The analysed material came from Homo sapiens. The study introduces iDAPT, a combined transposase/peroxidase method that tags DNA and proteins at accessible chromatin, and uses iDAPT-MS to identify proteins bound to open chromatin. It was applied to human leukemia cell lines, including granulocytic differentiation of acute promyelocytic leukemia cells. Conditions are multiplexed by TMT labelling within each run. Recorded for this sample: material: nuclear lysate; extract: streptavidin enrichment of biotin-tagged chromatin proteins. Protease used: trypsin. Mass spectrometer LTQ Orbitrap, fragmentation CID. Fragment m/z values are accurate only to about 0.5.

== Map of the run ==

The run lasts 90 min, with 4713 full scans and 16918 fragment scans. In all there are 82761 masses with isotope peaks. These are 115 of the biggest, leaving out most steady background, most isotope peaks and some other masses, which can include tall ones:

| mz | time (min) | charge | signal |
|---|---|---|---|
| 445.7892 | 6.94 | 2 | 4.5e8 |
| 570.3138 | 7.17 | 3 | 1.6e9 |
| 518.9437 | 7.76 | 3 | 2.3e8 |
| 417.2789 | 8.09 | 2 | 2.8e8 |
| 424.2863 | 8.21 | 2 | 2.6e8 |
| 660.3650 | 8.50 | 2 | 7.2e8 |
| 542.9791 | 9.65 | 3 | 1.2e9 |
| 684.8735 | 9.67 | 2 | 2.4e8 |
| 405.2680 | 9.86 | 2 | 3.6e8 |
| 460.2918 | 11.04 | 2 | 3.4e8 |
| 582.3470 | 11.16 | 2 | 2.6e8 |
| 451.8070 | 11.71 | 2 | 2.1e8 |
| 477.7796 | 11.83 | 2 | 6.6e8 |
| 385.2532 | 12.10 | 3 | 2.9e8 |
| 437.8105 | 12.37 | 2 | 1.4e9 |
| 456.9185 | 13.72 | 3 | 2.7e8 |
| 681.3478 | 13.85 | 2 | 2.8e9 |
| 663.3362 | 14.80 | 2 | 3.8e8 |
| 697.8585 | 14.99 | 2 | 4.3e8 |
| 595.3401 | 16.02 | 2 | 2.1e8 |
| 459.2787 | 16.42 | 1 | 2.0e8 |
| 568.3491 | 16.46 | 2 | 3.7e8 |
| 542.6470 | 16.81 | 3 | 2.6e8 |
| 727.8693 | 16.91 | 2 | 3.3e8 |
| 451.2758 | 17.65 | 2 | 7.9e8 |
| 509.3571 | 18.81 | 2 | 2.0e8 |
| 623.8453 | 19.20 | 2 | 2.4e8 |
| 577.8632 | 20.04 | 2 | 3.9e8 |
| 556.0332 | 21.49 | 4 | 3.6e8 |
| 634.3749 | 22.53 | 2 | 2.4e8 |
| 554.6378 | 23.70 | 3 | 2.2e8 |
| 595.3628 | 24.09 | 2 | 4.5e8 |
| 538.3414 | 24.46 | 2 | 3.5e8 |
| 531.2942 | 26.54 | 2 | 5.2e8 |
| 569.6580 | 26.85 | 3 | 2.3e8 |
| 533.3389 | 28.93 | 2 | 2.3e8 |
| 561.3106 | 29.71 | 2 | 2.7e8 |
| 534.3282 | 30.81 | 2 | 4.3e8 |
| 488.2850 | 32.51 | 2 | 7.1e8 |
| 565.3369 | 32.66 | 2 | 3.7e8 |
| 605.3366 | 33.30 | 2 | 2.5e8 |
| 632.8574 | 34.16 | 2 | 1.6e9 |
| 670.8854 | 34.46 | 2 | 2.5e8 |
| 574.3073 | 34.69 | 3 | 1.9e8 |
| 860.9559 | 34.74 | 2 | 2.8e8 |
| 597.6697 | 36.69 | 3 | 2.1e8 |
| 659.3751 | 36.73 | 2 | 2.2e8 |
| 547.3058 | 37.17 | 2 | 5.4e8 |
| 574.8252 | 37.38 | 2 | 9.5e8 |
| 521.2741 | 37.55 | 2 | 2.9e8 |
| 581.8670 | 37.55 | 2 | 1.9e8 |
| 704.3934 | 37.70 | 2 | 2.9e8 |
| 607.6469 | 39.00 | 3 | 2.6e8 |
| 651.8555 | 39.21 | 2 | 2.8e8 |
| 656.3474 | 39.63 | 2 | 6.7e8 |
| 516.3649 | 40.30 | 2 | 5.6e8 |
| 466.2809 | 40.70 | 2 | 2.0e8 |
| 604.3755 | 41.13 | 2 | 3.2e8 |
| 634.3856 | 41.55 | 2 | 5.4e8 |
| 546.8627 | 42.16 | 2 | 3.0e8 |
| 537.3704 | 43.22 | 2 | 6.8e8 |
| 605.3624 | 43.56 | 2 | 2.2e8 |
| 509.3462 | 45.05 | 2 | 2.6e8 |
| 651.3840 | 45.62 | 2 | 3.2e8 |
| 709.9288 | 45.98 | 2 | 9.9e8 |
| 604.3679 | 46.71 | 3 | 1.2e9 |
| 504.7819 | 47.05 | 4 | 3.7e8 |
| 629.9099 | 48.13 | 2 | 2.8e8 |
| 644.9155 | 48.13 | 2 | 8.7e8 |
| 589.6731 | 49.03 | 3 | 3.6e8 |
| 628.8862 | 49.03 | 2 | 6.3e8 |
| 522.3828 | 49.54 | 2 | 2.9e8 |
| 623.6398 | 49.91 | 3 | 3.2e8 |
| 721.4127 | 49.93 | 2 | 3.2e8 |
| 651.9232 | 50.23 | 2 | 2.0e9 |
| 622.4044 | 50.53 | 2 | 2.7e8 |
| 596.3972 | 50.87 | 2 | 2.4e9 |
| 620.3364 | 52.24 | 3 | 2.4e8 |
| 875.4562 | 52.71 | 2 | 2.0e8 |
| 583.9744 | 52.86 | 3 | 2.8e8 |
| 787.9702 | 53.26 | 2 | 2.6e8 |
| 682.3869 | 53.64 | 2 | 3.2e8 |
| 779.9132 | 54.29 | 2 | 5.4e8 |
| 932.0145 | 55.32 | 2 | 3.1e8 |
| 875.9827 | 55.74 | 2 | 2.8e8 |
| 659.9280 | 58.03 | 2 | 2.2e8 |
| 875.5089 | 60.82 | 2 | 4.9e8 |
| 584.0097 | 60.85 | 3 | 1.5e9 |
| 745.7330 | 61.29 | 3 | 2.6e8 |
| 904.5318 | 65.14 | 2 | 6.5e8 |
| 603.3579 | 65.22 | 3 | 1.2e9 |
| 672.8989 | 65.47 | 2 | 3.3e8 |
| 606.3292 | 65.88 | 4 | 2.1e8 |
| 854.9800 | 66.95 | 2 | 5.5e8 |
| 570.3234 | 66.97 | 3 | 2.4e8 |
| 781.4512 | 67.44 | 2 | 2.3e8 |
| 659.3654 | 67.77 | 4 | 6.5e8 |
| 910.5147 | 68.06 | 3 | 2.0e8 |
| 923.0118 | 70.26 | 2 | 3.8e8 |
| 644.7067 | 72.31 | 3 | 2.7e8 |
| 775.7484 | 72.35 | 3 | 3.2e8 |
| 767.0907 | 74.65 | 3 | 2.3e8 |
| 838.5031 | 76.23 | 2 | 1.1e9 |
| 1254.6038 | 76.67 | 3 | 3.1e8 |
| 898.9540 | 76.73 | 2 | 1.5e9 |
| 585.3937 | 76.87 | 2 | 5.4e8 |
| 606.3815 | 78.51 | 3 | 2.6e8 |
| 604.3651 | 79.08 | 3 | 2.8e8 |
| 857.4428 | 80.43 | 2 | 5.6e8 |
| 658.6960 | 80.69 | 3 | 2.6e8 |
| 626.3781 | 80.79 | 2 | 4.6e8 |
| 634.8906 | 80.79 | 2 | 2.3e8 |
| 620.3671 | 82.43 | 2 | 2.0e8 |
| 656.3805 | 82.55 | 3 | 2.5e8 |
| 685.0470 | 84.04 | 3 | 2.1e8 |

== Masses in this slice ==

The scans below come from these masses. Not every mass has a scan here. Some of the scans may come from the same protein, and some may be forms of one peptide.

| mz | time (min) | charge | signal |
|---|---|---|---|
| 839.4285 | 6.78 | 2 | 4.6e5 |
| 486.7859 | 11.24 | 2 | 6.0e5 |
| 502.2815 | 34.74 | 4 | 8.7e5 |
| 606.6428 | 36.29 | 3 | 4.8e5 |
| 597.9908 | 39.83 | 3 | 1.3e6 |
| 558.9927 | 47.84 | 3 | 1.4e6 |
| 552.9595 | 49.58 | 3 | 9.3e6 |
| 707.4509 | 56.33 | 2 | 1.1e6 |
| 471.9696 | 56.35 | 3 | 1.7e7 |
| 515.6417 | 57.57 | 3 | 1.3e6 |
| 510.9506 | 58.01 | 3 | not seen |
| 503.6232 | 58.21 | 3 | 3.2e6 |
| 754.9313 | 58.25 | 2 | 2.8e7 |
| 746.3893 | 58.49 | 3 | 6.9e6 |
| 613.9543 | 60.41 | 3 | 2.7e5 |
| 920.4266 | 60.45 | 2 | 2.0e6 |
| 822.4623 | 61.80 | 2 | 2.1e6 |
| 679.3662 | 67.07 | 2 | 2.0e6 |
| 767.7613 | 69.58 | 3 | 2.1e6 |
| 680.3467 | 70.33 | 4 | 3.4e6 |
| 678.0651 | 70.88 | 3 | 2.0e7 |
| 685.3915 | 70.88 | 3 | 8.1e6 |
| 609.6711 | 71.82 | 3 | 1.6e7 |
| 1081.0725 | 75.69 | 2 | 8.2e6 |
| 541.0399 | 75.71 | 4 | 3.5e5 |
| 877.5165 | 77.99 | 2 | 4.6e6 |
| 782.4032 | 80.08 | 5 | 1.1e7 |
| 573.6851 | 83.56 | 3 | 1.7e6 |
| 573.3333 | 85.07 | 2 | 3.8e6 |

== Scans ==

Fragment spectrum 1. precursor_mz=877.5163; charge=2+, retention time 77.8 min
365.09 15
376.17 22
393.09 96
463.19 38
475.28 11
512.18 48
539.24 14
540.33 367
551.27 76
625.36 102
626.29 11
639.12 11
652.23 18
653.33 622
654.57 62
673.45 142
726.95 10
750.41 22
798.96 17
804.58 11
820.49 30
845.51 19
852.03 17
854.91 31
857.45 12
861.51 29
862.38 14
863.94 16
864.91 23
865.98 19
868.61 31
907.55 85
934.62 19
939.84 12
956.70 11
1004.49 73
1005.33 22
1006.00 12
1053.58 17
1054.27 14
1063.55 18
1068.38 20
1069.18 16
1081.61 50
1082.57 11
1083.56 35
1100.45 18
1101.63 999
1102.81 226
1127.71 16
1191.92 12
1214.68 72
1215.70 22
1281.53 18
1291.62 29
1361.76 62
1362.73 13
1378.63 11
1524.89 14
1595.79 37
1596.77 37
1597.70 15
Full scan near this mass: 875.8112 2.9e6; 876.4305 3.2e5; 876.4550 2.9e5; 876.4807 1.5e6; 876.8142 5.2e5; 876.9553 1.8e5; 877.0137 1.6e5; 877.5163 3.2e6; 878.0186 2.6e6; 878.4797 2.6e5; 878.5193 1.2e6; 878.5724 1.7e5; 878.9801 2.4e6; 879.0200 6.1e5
Assignment: [+229.1629]-YFLPPSFPISK[+229.1629] (very high, 99%)
Protein: ATPase MORC2 (MORC2, Q9Y6X9)
Annotated peaks:
ion	m/z
y1	376.17
y2	463.19
y4	673.45
y5	820.49
y6	907.55
y7	1004.49
y8	1101.63
y8²⁺	551.27
y9	1214.68
y10	1361.76
b1	393.09
b2	540.33
b3	653.33
b4	750.41
b7	1081.61
b9	1291.62
y8-H2O	1083.56
a2	512.18
a3	625.36
precursor-H2O²⁺	868.61
y7 isotope	1005.33
b7 isotope	1082.57
y8 isotope	1102.81
y9 isotope	1215.70
y10 isotope	1362.73

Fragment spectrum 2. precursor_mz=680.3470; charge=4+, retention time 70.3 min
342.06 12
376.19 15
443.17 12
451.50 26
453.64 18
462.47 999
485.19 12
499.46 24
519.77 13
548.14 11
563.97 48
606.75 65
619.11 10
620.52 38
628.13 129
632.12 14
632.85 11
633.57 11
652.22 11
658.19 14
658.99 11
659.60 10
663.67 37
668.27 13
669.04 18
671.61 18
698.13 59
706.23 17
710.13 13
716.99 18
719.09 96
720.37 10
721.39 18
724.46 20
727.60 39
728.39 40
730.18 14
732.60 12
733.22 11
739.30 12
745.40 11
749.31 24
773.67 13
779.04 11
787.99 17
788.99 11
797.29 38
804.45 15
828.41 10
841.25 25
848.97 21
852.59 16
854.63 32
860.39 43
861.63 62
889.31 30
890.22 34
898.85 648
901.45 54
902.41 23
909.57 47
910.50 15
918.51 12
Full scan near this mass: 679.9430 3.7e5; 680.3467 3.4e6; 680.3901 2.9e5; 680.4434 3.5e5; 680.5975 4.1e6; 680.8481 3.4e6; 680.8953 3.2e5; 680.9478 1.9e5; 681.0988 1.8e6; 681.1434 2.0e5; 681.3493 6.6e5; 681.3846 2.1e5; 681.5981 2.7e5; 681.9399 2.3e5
Assignment: [+229.1629]-GLTMLDHEQVTPEDPGAQFLIR with a sodium ion in place of a proton (+21.982 Da) (unlocalised) (high, 90%)
Protein: SUMO-activating enzyme subunit 1 (SAE1, Q9UBE0)
Annotated peaks:
ion	m/z
y8	901.45
y8²⁺	451.50
y15²⁺	861.63
b6	860.39
b7²⁺	499.46
b8²⁺	563.97
b9²⁺	628.13
b14²⁺	909.57
b11-H2O²⁺	719.09
y8 isotope	902.41

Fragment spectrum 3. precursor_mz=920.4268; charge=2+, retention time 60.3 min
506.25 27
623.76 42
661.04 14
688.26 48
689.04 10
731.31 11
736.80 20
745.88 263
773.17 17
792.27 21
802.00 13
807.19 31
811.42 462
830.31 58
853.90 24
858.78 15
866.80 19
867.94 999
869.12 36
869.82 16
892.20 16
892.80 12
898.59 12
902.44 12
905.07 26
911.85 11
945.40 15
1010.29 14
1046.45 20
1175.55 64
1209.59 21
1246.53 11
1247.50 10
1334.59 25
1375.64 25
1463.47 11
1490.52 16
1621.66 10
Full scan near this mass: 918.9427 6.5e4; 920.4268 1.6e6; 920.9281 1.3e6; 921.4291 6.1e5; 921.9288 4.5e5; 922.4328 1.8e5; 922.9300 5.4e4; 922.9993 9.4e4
Assignment: [+229.1629]-FEPQVDTEAEDMIS (high, 90%)
Protein: Tyrosine-protein kinase BAZ1B (BAZ1B, Q9UIG0)
Annotated peaks:
ion	m/z
y12	1334.59
b2	506.25
b4	731.31
b5	830.31
b6	945.40
b7	1046.45
b8	1175.55
b9	1246.53
b10	1375.64
b11²⁺	745.88
b12	1621.66
b9 isotope	1247.50

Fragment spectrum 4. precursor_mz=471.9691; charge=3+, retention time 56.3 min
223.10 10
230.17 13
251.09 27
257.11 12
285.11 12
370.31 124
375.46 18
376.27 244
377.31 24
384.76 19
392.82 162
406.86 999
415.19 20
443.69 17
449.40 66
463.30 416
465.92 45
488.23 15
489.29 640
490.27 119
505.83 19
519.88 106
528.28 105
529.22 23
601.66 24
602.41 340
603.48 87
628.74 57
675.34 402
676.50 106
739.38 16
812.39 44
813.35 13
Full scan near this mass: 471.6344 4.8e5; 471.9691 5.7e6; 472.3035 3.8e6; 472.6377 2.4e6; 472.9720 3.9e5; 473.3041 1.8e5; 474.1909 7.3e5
Assignment: [+229.1629]-NAIFHLLK[+229.1629] (very high, 99%)
Protein: Condensin-2 complex subunit D3 (NCAPD3, P42695)
Annotated peaks:
ion	m/z
y1	376.27
y2	489.29
y3	602.41
y4²⁺	370.31
b2	415.19
b3	528.28
b4	675.34
b5	812.39
b5²⁺	406.86
b6²⁺	463.30
b7²⁺	519.88
precursor-H2O³⁺	465.92
y1 isotope	377.31
y2 isotope	490.27
b3 isotope	529.22
y3 isotope	603.48
b4 isotope	676.50
b5 isotope	813.35

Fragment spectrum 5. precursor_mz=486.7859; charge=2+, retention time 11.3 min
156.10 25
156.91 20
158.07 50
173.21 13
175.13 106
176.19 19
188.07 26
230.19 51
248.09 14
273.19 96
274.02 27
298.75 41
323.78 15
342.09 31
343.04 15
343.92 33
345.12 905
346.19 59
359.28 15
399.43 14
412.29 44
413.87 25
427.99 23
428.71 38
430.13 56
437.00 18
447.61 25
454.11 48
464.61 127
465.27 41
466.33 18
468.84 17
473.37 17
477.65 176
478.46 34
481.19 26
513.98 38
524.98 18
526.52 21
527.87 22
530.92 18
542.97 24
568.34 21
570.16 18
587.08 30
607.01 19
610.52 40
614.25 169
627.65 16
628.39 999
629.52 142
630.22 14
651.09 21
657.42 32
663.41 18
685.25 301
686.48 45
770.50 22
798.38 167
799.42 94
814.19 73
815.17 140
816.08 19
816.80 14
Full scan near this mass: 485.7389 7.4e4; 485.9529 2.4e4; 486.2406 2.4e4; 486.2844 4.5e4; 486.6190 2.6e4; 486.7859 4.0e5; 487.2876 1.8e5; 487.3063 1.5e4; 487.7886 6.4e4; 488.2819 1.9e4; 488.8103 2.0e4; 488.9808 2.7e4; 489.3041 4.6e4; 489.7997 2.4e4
Assignment: [+229.1629]-DPTAALR (very high, 99%)
Protein: Pseudouridylate synthase 7 homolog (PUS7, Q96PZ0)
Annotated peaks:
ion	m/z
y1	175.13
y4	430.13
y6	628.39
b1	345.12
b4	614.25
b5	685.25
b6	798.38
y1-NH3	158.07
y3-NH3	342.09
precursor-H2O²⁺	477.65
y6 isotope	629.52
b6 isotope	799.42

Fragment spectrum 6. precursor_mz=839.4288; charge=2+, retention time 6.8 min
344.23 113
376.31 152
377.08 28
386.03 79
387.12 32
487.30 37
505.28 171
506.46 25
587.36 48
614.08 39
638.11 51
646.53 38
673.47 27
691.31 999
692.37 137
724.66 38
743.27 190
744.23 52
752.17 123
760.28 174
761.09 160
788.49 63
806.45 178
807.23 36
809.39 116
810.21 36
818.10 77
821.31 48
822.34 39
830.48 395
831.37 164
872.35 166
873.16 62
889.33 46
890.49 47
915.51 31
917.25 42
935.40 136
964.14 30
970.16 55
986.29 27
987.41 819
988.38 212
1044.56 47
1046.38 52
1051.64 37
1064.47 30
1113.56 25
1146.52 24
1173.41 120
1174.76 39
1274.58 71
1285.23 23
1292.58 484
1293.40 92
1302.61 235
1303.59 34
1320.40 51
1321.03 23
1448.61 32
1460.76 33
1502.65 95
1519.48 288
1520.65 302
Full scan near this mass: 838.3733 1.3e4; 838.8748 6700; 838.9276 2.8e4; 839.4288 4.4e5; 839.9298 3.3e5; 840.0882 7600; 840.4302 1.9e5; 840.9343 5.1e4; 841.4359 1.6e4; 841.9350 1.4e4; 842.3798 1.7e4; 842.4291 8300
Assignment: [+229.1629]-RPMEEDGEEK[+229.1629] (very high, 99%)
Protein: Interleukin enhancer-binding factor 3 (ILF3, Q12906)
Annotated peaks:
ion	m/z
y1	376.31
y2	505.28
y4	691.31
y5	806.45
y6	935.40
y7	1064.47
y9	1292.58
b1	386.03
b4	743.27
b5	872.35
b6	987.41
b7	1044.56
b8	1173.41
b9	1302.61
y2-H2O	487.30
y4-H2O	673.47
y5-H2O	788.49
y6-H2O	917.25
y7-H2O	1046.38
precursor-H2O²⁺	830.48
y2 isotope	506.46
y4 isotope	692.37
b4 isotope	744.23
b5 isotope	873.16
b6 isotope	988.38
y9 isotope	1293.40
b9 isotope	1303.59

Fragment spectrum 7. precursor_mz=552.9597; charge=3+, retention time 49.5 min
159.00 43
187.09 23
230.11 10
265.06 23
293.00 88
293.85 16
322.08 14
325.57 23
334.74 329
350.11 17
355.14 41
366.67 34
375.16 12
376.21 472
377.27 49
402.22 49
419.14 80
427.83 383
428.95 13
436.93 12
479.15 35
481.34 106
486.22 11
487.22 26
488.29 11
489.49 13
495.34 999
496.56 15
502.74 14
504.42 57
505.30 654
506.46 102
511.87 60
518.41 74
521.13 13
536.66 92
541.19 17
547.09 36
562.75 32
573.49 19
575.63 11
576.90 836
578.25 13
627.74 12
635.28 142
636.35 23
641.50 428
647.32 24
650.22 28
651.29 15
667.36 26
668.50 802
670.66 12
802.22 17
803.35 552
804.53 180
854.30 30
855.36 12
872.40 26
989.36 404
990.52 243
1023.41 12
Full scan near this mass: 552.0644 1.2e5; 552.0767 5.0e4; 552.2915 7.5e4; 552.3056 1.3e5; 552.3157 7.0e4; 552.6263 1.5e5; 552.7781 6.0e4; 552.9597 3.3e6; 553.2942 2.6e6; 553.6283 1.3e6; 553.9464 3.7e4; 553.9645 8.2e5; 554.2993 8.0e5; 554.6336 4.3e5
Assignment: [+229.1629]-EEFPAWYEK[+229.1629] (very high, 99%)
Protein: Tyrosine-protein kinase BAZ1B (BAZ1B, Q9UIG0)
Annotated peaks:
ion	m/z
y1	376.21
y2	505.30
y3	668.50
y3²⁺	334.74
y4	854.30
y4²⁺	427.83
y6²⁺	511.87
b3	635.28
b4²⁺	366.67
b5	803.35
b5²⁺	402.22
b6	989.36
b6²⁺	495.34
b7²⁺	576.90
b8²⁺	641.50
y2-H2O	487.22
y4-NH3²⁺ or y4-H2O²⁺	419.14
precursor-H2O³⁺	547.09
Imm-W	159.00
y1 isotope	377.27
y2 isotope	506.46
b3 isotope	636.35
b5 isotope	804.53
y4 isotope	855.36
b6 isotope	990.52

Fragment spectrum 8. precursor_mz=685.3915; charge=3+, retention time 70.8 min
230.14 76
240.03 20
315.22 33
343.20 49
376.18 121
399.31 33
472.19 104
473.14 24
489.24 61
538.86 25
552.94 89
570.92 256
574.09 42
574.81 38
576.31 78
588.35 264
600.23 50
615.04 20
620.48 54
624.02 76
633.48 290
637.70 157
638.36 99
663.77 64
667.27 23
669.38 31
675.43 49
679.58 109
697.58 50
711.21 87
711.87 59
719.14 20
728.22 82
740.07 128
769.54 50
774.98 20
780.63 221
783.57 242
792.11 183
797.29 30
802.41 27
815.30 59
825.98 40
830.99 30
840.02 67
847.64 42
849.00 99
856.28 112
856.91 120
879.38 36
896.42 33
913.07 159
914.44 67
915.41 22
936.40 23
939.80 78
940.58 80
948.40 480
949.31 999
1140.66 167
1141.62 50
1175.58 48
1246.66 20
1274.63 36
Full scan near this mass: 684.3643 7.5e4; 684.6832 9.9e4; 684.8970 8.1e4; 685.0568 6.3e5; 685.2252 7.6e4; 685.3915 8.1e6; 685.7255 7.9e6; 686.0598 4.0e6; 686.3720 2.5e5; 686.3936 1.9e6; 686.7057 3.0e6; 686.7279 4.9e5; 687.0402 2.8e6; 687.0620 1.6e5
Assignment: no reliable match

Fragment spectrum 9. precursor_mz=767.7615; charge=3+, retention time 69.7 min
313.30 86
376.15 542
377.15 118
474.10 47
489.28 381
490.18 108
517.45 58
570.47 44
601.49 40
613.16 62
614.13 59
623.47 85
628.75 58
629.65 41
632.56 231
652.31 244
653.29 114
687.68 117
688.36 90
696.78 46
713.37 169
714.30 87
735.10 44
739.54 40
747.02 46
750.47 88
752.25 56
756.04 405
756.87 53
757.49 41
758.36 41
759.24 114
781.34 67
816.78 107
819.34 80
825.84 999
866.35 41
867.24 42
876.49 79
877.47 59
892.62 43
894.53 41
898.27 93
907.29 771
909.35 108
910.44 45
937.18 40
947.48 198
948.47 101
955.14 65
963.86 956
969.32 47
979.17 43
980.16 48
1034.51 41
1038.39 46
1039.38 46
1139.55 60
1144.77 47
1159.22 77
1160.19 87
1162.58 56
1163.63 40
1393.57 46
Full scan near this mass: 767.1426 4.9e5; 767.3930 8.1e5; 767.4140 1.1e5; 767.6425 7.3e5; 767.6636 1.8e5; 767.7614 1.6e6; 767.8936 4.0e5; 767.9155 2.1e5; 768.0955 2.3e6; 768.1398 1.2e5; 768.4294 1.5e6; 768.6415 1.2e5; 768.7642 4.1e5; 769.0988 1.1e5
Assignment: [+229.1629]-VLSAIYASQTEQEYLK[+229.1629] (very high, 99%)
Protein: Protein SAAL1 (SAAL1, Q96ER3)
Annotated peaks:
ion	m/z
y1	376.15
y2	489.28
y3	652.31
y4	781.34
y5	909.35
y6	1038.39
y7	1139.55
b6	876.49
b7	947.48
b8	1034.51
b9	1162.58
b10²⁺	632.56
b11²⁺	696.78
b13²⁺	825.84
b14²⁺	907.29
b15²⁺	963.86
b10-H2O²⁺	623.47
b11-H2O²⁺	687.68
b5 or y10²⁺	713.37
b13-H2O²⁺ or b13-NH3²⁺	816.78
y1 isotope	377.15
y2 isotope	490.18
y3 isotope	653.29
y5 isotope	910.44
b7 isotope	948.47
b9 isotope	1163.63

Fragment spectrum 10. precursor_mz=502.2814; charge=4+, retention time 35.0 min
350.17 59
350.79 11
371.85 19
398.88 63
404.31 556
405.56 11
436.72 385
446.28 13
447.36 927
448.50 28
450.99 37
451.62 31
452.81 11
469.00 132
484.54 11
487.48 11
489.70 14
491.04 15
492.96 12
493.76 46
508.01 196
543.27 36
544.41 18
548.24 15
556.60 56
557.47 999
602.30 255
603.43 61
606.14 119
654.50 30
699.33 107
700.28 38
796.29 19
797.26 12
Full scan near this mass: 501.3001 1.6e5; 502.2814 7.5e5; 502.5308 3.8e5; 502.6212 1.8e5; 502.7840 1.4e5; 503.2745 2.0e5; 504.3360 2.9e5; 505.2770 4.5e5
Assignment: [+229.1629]-HSQN[+0.9840]GFIVPPPPEK[+229.1629] (high, 85%)
Protein: Sorting nexin-1 (SNX1, Q13596)
Annotated peaks:
ion	m/z
y3	602.30
y4	699.33
y4²⁺	350.17
y5²⁺	398.88
y6²⁺	447.36
b7²⁺	508.01
b8²⁺	557.47
b9²⁺	606.14
b10²⁺	654.50
y3 isotope	603.43
y4 isotope	700.28

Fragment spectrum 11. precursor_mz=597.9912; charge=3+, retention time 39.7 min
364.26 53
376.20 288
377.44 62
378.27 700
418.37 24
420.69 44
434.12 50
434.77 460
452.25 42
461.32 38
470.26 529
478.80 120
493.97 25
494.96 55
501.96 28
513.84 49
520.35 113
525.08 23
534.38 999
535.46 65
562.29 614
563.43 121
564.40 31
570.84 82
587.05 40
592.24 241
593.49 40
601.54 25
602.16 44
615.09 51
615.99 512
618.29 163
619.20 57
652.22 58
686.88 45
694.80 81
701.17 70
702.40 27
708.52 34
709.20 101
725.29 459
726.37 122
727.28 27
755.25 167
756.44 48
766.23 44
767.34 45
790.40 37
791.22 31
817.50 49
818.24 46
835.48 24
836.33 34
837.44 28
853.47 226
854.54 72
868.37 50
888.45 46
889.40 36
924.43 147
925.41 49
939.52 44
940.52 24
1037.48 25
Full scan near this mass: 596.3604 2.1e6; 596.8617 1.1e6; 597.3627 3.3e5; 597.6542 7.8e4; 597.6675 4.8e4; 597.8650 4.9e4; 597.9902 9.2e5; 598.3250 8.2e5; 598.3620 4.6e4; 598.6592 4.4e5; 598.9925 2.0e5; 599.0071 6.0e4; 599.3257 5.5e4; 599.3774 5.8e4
Assignment: [+229.1629]-AMGEHLAQYWK[+229.1629] (very high, 99%)
Protein: ATPase MORC2 (MORC2, Q9Y6X9)
Annotated peaks:
ion	m/z
y1	376.20
y2	562.29
y3	725.29
y4	853.47
y5	924.43
y6	1037.48
b4	618.29
b5	755.25
b5²⁺	378.27
b6	868.37
b6²⁺	434.77
b7	939.52
b7²⁺	470.26
b8²⁺	534.38
b9²⁺	615.99
b10²⁺	709.20
precursor-H2O³⁺	592.24
y2 isotope	563.43
b4 isotope	619.20
y3 isotope	726.37
b5 isotope	756.44
y4 isotope	854.54
y5 isotope	925.41
b7 isotope	940.52

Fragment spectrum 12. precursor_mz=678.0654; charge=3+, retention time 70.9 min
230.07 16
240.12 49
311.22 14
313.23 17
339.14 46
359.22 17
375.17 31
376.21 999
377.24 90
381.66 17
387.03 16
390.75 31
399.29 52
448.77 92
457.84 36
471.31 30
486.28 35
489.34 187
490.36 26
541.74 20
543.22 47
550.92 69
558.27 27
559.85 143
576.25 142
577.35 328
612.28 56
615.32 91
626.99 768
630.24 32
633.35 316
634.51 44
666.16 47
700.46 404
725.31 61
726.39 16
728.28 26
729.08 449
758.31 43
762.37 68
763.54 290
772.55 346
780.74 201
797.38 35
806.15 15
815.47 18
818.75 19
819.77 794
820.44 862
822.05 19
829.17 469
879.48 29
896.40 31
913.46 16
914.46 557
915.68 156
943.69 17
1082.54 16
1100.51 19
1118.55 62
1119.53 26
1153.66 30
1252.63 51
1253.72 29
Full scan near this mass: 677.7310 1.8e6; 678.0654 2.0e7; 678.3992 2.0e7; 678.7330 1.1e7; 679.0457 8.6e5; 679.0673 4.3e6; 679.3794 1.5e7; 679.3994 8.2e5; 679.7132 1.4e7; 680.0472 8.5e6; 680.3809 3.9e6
Assignment: [+229.1629]-LEQQSVPAAVFGSLK[+229.1629] (very high, 99%)
Protein: Pre-mRNA-splicing factor SYF1 (XAB2, Q9HCS7)
Annotated peaks:
ion	m/z
y1	376.21
y2	489.34
y3	576.25
y4	633.35
y5²⁺	390.75
y6	879.48
y9	1118.55
y9²⁺	559.85
y13²⁺	780.74
b4	728.28
b6	914.46
b8	1082.54
b8²⁺	541.74
b9	1153.66
b9²⁺	577.35
b10	1252.63
b10²⁺	626.99
b11²⁺	700.46
b12²⁺	729.08
b13²⁺	772.55
b14²⁺	829.17
y2-H2O	471.31
y3-H2O	558.27
y4-H2O	615.32
y5-H2O	762.37
y9-H2O²⁺	550.92
b5-H2O	797.38
b6-H2O	896.40
b13-H2O²⁺	763.54
b14-H2O²⁺	819.77
y1 isotope	377.24
y2 isotope	490.36
y4 isotope	634.51
y9 isotope	1119.53
b10 isotope	1253.72

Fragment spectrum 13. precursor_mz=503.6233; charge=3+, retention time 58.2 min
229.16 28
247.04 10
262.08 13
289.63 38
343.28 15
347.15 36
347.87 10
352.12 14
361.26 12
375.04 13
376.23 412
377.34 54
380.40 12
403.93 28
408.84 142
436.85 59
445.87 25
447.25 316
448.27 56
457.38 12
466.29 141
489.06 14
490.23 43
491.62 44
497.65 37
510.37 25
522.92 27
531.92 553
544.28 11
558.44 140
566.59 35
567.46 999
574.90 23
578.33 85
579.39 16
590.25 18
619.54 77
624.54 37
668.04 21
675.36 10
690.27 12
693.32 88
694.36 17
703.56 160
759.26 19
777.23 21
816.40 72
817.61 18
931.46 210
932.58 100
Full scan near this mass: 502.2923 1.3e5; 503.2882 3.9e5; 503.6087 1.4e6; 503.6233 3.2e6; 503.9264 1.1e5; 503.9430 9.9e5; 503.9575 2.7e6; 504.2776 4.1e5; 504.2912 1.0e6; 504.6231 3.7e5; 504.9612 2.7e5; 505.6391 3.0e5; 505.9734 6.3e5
Assignment: [+229.1629]-QMTLLDMAK[+229.1629] (very high, 98%)
Protein: Tyrosine-protein kinase BAZ1B (BAZ1B, Q9UIG0)
Annotated peaks:
ion	m/z
y1	376.23
y2	447.25
y3	578.33
y3²⁺	289.63
y4	693.32
y4²⁺	347.15
y5²⁺	403.93
b5	816.40
b5²⁺	408.84
b6	931.46
b6²⁺	466.29
b7²⁺	531.92
b8²⁺	567.46
b7-H2O²⁺	522.92
b8-H2O²⁺	558.44
precursor-H2O³⁺	497.65
y1 isotope	377.34
y2 isotope	448.27
y3 isotope	579.39
y4 isotope	694.36
b6 isotope	932.58

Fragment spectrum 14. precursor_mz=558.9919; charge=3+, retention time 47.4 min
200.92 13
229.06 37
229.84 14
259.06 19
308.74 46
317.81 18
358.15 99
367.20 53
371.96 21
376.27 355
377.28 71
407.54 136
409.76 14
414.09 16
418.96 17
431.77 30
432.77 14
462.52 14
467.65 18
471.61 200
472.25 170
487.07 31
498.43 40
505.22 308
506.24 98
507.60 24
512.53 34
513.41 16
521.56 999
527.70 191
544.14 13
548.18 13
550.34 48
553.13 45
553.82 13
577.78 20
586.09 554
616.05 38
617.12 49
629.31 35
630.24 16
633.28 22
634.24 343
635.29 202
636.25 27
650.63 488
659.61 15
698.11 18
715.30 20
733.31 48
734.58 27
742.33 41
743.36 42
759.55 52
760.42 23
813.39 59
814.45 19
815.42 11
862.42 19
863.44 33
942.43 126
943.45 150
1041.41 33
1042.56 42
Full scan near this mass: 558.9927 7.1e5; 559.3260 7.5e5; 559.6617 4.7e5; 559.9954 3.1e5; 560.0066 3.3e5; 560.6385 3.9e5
Assignment: [+229.1629]-ALSQLAEVEEK[+229.1629] (very high, 99%)
Protein: Sorting nexin-1 (SNX1, Q13596) (or a close relative)
Annotated peaks:
ion	m/z
y1	376.27
y2	505.22
y3	634.24
y4	733.31
y4²⁺	367.20
y5	862.42
y5²⁺	431.77
b4	629.31
b5	742.33
b6	813.39
b6²⁺	407.54
b7	942.43
b7²⁺	471.61
b8	1041.41
b8²⁺	521.56
b9²⁺	586.09
b10²⁺	650.63
y1-H2O	358.15
y1 isotope	377.28
y2 isotope	506.24
b4 isotope	630.24
b6 isotope	814.45

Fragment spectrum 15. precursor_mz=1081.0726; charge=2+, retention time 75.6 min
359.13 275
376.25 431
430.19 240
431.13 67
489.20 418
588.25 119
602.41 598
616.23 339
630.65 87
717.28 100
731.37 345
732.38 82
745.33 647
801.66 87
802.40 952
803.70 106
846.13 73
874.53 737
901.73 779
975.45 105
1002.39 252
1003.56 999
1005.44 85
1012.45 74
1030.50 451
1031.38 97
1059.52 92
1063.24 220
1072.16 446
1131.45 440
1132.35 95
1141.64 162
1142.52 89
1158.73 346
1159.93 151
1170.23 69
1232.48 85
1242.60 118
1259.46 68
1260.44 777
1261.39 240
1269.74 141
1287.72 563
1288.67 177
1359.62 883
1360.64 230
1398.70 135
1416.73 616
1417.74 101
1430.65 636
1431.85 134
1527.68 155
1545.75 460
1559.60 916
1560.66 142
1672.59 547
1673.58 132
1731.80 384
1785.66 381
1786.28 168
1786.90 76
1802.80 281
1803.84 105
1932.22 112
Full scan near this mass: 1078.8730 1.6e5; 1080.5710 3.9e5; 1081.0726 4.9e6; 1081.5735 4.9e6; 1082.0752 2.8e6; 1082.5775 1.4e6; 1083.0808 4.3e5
Assignment: [+229.1629]-EAWEEEQEVAELLK[+229.1629] (very high, 99%)
Protein: Tyrosine-protein kinase BAZ1B (BAZ1B, Q9UIG0)
Annotated peaks:
ion	m/z
y1	376.25
y2	489.20
y3	602.41
y4	731.37
y5	802.40
y7	1030.50
y8	1158.73
y9	1287.72
y10	1416.73
y11	1545.75
y12	1731.80
y13	1802.80
b1	359.13
b2	430.19
b3	616.23
b4	745.33
b5	874.53
b6	1003.56
b7	1131.45
b8	1260.44
b9	1359.62
b10	1430.65
b11	1559.60
b12	1672.59
b13	1785.66
y7-H2O	1012.45
y8-NH3	1141.64
y9-H2O	1269.74
y10-H2O	1398.70
y11-H2O	1527.68
b8-H2O	1242.60
a3	588.25
a4	717.28
a5	846.13
a6	975.45
a8	1232.48
y6 or y13²⁺	901.73
precursor-H2O²⁺	1072.16
b2 isotope	431.13
y4 isotope	732.38
y7 isotope	1031.38
b7 isotope	1132.35
y8-NH3 isotope	1142.52
b8 isotope	1261.39
y9 isotope	1288.67
b9 isotope	1360.64
y10 isotope	1417.74
b10 isotope	1431.85
b11 isotope	1560.66
b12 isotope	1673.58
y13 isotope	1803.84

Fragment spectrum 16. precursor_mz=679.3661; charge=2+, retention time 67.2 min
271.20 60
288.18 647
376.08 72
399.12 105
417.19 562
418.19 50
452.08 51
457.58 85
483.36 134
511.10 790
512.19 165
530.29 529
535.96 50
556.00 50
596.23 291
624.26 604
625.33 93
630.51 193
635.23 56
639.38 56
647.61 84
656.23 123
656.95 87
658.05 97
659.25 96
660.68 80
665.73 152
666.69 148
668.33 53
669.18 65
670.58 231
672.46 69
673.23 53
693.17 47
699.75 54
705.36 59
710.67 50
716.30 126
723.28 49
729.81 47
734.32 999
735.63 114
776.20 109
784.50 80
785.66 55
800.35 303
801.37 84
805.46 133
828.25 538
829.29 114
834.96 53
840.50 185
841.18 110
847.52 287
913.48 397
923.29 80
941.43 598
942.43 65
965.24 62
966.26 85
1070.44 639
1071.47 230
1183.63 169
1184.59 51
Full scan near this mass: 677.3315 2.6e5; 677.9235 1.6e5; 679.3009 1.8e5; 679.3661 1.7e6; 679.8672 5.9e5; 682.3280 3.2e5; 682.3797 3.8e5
Assignment: unidentified

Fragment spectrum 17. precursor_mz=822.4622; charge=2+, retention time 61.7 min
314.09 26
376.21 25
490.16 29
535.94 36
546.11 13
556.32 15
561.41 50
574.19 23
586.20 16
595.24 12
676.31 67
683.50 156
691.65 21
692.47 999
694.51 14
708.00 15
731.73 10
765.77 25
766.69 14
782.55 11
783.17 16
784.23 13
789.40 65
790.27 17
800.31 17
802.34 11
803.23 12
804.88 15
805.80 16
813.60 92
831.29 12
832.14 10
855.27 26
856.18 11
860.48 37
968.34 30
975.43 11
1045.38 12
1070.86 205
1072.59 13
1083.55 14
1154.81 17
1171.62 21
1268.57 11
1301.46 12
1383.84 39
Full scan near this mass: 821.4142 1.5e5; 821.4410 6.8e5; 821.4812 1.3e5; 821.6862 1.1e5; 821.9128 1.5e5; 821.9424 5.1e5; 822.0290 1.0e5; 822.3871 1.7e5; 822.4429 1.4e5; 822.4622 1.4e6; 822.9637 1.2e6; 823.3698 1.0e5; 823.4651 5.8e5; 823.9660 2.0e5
Assignment: LFPDTPLALDANK[+229.1629] (very high, 99%)
Protein: Interleukin enhancer-binding factor 3 (ILF3, Q12906)
Annotated peaks:
ion	m/z
y1	376.21
y2	490.16
y3	561.41
y4	676.31
y5	789.40
y6	860.48
y8	1070.86
y8²⁺	535.94
y9	1171.62
y11	1383.84
y11²⁺	692.47
y12²⁺	765.77
b5	574.19
b8	855.27
b9	968.34
y11-H2O²⁺	683.50
precursor-H2O²⁺	813.60
y5 isotope	790.27
b8 isotope	856.18

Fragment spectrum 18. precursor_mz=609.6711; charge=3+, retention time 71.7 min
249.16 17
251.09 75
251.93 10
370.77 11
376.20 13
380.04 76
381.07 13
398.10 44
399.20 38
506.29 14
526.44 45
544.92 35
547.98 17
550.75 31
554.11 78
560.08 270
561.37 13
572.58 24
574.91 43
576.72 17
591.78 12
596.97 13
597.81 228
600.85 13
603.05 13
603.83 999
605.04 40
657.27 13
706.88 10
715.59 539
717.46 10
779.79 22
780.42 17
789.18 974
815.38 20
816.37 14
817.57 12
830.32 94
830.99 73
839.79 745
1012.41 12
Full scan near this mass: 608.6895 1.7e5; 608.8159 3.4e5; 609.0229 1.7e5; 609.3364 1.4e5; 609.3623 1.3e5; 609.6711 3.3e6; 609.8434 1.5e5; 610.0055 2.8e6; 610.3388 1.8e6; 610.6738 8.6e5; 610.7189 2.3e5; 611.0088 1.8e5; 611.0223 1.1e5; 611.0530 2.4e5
Assignment: [+229.1629]-LVSQTGPVHAPIFTM (very high, 99%)
Protein: Interleukin enhancer-binding factor 3 (ILF3, Q12906)
Annotated peaks:
ion	m/z
y2	251.09
y3	398.10
b6	815.38
b9²⁺	574.91
b12²⁺	715.59
b13²⁺	789.18
b14²⁺	839.79
y3-H2O	380.04
y10-H2O²⁺	526.44
b14-H2O²⁺	830.32
precursor-H2O³⁺	603.83
y3-H2O isotope	381.07

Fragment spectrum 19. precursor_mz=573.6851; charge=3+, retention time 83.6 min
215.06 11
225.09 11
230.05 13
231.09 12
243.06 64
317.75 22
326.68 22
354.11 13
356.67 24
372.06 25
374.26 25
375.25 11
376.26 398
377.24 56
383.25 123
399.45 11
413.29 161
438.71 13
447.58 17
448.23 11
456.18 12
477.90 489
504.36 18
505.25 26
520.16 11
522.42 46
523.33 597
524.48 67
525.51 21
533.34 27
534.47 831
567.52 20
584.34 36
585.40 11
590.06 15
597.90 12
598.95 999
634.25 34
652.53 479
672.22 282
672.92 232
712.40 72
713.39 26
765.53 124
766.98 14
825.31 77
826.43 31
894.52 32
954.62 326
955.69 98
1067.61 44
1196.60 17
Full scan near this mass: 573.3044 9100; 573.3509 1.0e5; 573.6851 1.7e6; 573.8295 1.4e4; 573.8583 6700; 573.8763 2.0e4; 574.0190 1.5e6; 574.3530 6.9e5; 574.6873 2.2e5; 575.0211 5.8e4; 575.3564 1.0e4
Assignment: [+229.1629]-ILQQLEIEFK[+229.1629] (very high, 99%)
Protein: Eukaryotic initiation factor 4A-II (EIF4A2, Q14240)
Annotated peaks:
ion	m/z
y1	376.26
y2	523.33
y3	652.53
y3²⁺	326.68
y4	765.53
y4²⁺	383.25
y5	894.52
b3	584.34
b4	712.40
b4²⁺	356.67
b5²⁺	413.29
b6	954.62
b6²⁺	477.90
b7	1067.61
b7²⁺	534.47
b8²⁺	598.95
b9²⁺	672.22
y2-H2O	505.25
y1 isotope	377.24
y2 isotope	524.48
b3 isotope	585.40
b4 isotope	713.39
b6 isotope	955.69

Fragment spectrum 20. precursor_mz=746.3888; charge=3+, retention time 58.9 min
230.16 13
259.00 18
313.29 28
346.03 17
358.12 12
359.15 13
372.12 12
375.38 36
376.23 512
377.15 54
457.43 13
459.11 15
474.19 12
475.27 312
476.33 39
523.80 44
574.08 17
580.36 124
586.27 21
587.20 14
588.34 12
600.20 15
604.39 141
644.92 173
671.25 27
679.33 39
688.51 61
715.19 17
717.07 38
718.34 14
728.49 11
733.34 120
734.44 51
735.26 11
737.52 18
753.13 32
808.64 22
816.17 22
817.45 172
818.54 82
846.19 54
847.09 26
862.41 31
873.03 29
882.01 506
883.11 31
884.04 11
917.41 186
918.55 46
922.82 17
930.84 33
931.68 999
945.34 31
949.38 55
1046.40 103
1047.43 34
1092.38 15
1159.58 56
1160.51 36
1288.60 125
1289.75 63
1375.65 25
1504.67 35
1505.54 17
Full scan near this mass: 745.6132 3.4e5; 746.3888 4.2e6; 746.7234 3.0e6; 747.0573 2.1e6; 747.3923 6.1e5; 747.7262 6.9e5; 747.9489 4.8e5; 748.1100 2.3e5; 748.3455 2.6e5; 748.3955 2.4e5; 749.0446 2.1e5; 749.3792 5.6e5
Assignment: [+229.1629]-PSGEAFVELESEEEVK[+229.1629] (very high, 99%)
Protein: Heterogeneous nuclear ribonucleoprotein H2 (HNRNPH2, P55795)
Annotated peaks:
ion	m/z
y1	376.23
y2	475.27
y3	604.39
y4	733.34
y5	862.41
y6	949.38
b5	671.25
b7	917.41
b8	1046.40
b8²⁺	523.80
b9	1159.58
b9²⁺	580.36
b10	1288.60
b10²⁺	644.92
b11	1375.65
b11²⁺	688.51
b12	1504.67
b13²⁺	817.45
b14²⁺	882.01
b15²⁺	931.68
y3-H2O	586.27
b11-H2O²⁺	679.33
b14-H2O²⁺	873.03
y1 isotope	377.15
y2 isotope	476.33
y4 isotope	734.44
b7 isotope	918.55
b8 isotope	1047.43
b9 isotope	1160.51
b10 isotope	1289.75
b12 isotope	1505.54

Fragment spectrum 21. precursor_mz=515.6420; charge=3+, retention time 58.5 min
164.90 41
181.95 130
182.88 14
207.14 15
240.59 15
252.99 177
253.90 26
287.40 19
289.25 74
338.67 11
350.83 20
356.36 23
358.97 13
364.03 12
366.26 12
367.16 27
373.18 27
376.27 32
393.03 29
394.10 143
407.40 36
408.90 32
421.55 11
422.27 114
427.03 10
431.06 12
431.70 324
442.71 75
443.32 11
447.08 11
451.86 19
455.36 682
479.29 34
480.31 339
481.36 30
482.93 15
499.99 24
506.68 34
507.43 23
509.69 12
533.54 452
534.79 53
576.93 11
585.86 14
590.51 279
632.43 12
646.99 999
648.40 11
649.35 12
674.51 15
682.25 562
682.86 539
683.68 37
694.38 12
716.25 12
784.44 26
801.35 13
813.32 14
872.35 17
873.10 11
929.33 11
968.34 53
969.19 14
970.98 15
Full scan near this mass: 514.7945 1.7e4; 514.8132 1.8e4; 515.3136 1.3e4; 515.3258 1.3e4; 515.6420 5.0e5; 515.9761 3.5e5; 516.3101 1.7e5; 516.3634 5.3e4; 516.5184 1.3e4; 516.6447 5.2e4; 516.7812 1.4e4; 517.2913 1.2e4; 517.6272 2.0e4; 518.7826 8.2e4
Assignment: [+229.1629]-HLPPAALHLIAY (very high, 99%)
Protein: Tyrosine-protein kinase BAZ1B (BAZ1B, Q9UIG0)
Annotated peaks:
ion	m/z
y1	181.95
y2	252.99
y4	479.29
y9	968.34
b1	367.16
b2	480.31
b3²⁺	289.25
b5²⁺	373.18
b6²⁺	408.90
b9²⁺	590.51
b9³⁺	394.10
b10²⁺	646.99
b10³⁺	431.70
b11²⁺	682.25
b11³⁺	455.36
y10²⁺ or b8²⁺	533.54
b2 isotope	481.36
y9 isotope	969.19

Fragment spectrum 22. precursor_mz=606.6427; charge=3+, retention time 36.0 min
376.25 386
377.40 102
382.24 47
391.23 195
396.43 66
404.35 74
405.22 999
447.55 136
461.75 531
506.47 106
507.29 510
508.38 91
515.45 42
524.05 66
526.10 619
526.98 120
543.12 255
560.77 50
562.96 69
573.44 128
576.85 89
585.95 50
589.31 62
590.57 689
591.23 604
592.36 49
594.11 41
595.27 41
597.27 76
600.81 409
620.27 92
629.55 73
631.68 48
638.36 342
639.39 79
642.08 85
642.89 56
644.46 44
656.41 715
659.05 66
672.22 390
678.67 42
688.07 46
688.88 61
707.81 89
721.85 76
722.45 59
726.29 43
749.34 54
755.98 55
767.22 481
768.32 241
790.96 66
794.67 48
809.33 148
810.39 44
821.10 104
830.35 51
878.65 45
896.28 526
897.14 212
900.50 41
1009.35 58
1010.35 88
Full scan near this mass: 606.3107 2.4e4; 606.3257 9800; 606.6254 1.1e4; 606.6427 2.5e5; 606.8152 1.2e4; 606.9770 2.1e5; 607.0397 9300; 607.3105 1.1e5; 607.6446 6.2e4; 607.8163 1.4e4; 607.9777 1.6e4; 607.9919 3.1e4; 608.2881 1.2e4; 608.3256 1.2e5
Assignment: [+229.1629]-SPEEHLEEMMK[+229.1629] (very high, 99%)
Protein: Tyrosine-protein kinase BAZ1B (BAZ1B, Q9UIG0)
Annotated peaks:
ion	m/z
y1	376.25
y2	507.29
y4	767.22
y5	896.28
y6	1009.35
b3	543.12
b4	672.22
b5	809.33
b5²⁺	405.22
b6²⁺	461.75
b7²⁺	526.10
b8²⁺	590.57
b9²⁺	656.41
b10²⁺	721.85
y3-H2O	620.27
y4-H2O	749.34
y3 or y8²⁺	638.36
precursor-H2O³⁺	600.81
y1 isotope	377.40
y2 isotope	508.38
y4 isotope	768.32
b5 isotope	810.39
y5 isotope	897.14

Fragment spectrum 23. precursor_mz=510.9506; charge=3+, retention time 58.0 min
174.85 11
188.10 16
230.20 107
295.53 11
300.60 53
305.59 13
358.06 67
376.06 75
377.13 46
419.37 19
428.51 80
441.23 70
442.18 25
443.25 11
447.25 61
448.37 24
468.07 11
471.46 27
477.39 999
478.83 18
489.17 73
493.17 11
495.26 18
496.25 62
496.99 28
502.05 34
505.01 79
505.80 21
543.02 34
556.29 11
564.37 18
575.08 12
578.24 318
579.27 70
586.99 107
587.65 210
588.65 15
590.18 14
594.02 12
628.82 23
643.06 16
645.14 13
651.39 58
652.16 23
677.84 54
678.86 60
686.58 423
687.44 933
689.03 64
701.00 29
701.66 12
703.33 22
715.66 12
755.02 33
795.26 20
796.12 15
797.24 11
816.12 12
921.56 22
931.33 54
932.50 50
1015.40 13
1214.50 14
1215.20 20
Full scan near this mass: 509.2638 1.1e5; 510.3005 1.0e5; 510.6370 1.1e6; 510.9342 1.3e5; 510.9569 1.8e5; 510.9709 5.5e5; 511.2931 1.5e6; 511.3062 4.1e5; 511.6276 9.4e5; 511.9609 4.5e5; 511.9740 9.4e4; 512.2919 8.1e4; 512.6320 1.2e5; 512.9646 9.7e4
Assignment: not identified

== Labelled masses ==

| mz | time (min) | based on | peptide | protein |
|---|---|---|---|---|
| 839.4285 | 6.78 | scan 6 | [+229.1629]-RPMEEDGEEK[+229.1629] | ILF3 |
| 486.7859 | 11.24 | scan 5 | [+229.1629]-DPTAALR | PUS7 |
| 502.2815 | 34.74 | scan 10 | [+229.1629]-HSQN[+0.9840]GFIVPPPPEK[+229.1629] | SNX1 |
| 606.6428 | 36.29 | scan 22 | [+229.1629]-SPEEHLEEMMK[+229.1629] | BAZ1B |
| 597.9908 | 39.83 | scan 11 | [+229.1629]-AMGEHLAQYWK[+229.1629] | MORC2 |
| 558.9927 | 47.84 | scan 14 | [+229.1629]-ALSQLAEVEEK[+229.1629] | SNX1 (or a close relative) |
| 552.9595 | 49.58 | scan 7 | [+229.1629]-EEFPAWYEK[+229.1629] | BAZ1B |
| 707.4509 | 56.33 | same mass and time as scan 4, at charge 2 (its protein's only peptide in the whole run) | [+229.1629]-NAIFHLLK[+229.1629] | NCAPD3 (rests on one peptide) |
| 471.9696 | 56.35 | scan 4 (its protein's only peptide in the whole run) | [+229.1629]-NAIFHLLK[+229.1629] | NCAPD3 (rests on one peptide) |
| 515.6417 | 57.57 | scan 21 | [+229.1629]-HLPPAALHLIAY | BAZ1B |
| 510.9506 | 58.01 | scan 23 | unlabelled | - |
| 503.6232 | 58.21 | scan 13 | [+229.1629]-QMTLLDMAK[+229.1629] | BAZ1B |
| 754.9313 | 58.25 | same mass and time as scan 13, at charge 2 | [+229.1629]-QMTLLDMAK[+229.1629] | BAZ1B |
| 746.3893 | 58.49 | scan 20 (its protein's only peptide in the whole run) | [+229.1629]-PSGEAFVELESEEEVK[+229.1629] | HNRNPH2 (rests on one peptide) |
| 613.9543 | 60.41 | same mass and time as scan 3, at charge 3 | [+229.1629]-FEPQVDTEAEDMIS | BAZ1B |
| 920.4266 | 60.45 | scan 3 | [+229.1629]-FEPQVDTEAEDMIS | BAZ1B |
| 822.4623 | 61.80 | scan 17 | LFPDTPLALDANK[+229.1629] | ILF3 |
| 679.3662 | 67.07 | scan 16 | unlabelled | - |
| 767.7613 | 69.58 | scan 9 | [+229.1629]-VLSAIYASQTEQEYLK[+229.1629] | SAAL1 |
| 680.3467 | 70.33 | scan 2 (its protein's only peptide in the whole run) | [+229.1629]-GLTMLDHEQVTPEDPGAQFLIR with a sodium ion in place of a proton (+21.982 Da) (unlocalised) | SAE1 (rests on one peptide) |
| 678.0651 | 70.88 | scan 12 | [+229.1629]-LEQQSVPAAVFGSLK[+229.1629] | XAB2 |
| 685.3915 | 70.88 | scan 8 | unlabelled | - |
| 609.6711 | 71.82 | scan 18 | [+229.1629]-LVSQTGPVHAPIFTM | ILF3 |
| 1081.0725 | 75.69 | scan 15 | [+229.1629]-EAWEEEQEVAELLK[+229.1629] | BAZ1B |
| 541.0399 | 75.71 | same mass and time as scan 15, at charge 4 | [+229.1629]-EAWEEEQEVAELLK[+229.1629] | BAZ1B |
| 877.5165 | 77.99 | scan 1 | [+229.1629]-YFLPPSFPISK[+229.1629] | MORC2 |
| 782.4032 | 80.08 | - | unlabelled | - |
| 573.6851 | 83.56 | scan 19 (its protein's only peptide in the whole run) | [+229.1629]-ILQQLEIEFK[+229.1629] | EIF4A2 (rests on one peptide) |
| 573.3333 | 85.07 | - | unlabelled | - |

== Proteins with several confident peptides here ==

- Scans 1 and 11: 2 peptides of ATPase MORC2 (MORC2, Q9Y6X9). These scans cover residues 442-452 and 921-931 of its 1032 residues.
- Scans 3, 7, 13, 15, 21 and 22: 6 peptides of Tyrosine-protein kinase BAZ1B (BAZ1B, Q9UIG0). These scans cover residues 64-86, 361-371, 437-445, 470-481 and 827-840 of its 1483 residues.
- Scans 6, 17 and 18: 3 peptides of Interleukin enhancer-binding factor 3 (ILF3, Q12906). These scans cover residues 372-381, 420-434 and 588-600 of its 894 residues.
- Scans 10 and 14: 2 peptides of Sorting nexin-1 (SNX1, Q13596). These scans cover residues 201-214 and 366-376 of its 522 residues. 1 of the peptides could also come from a close relative.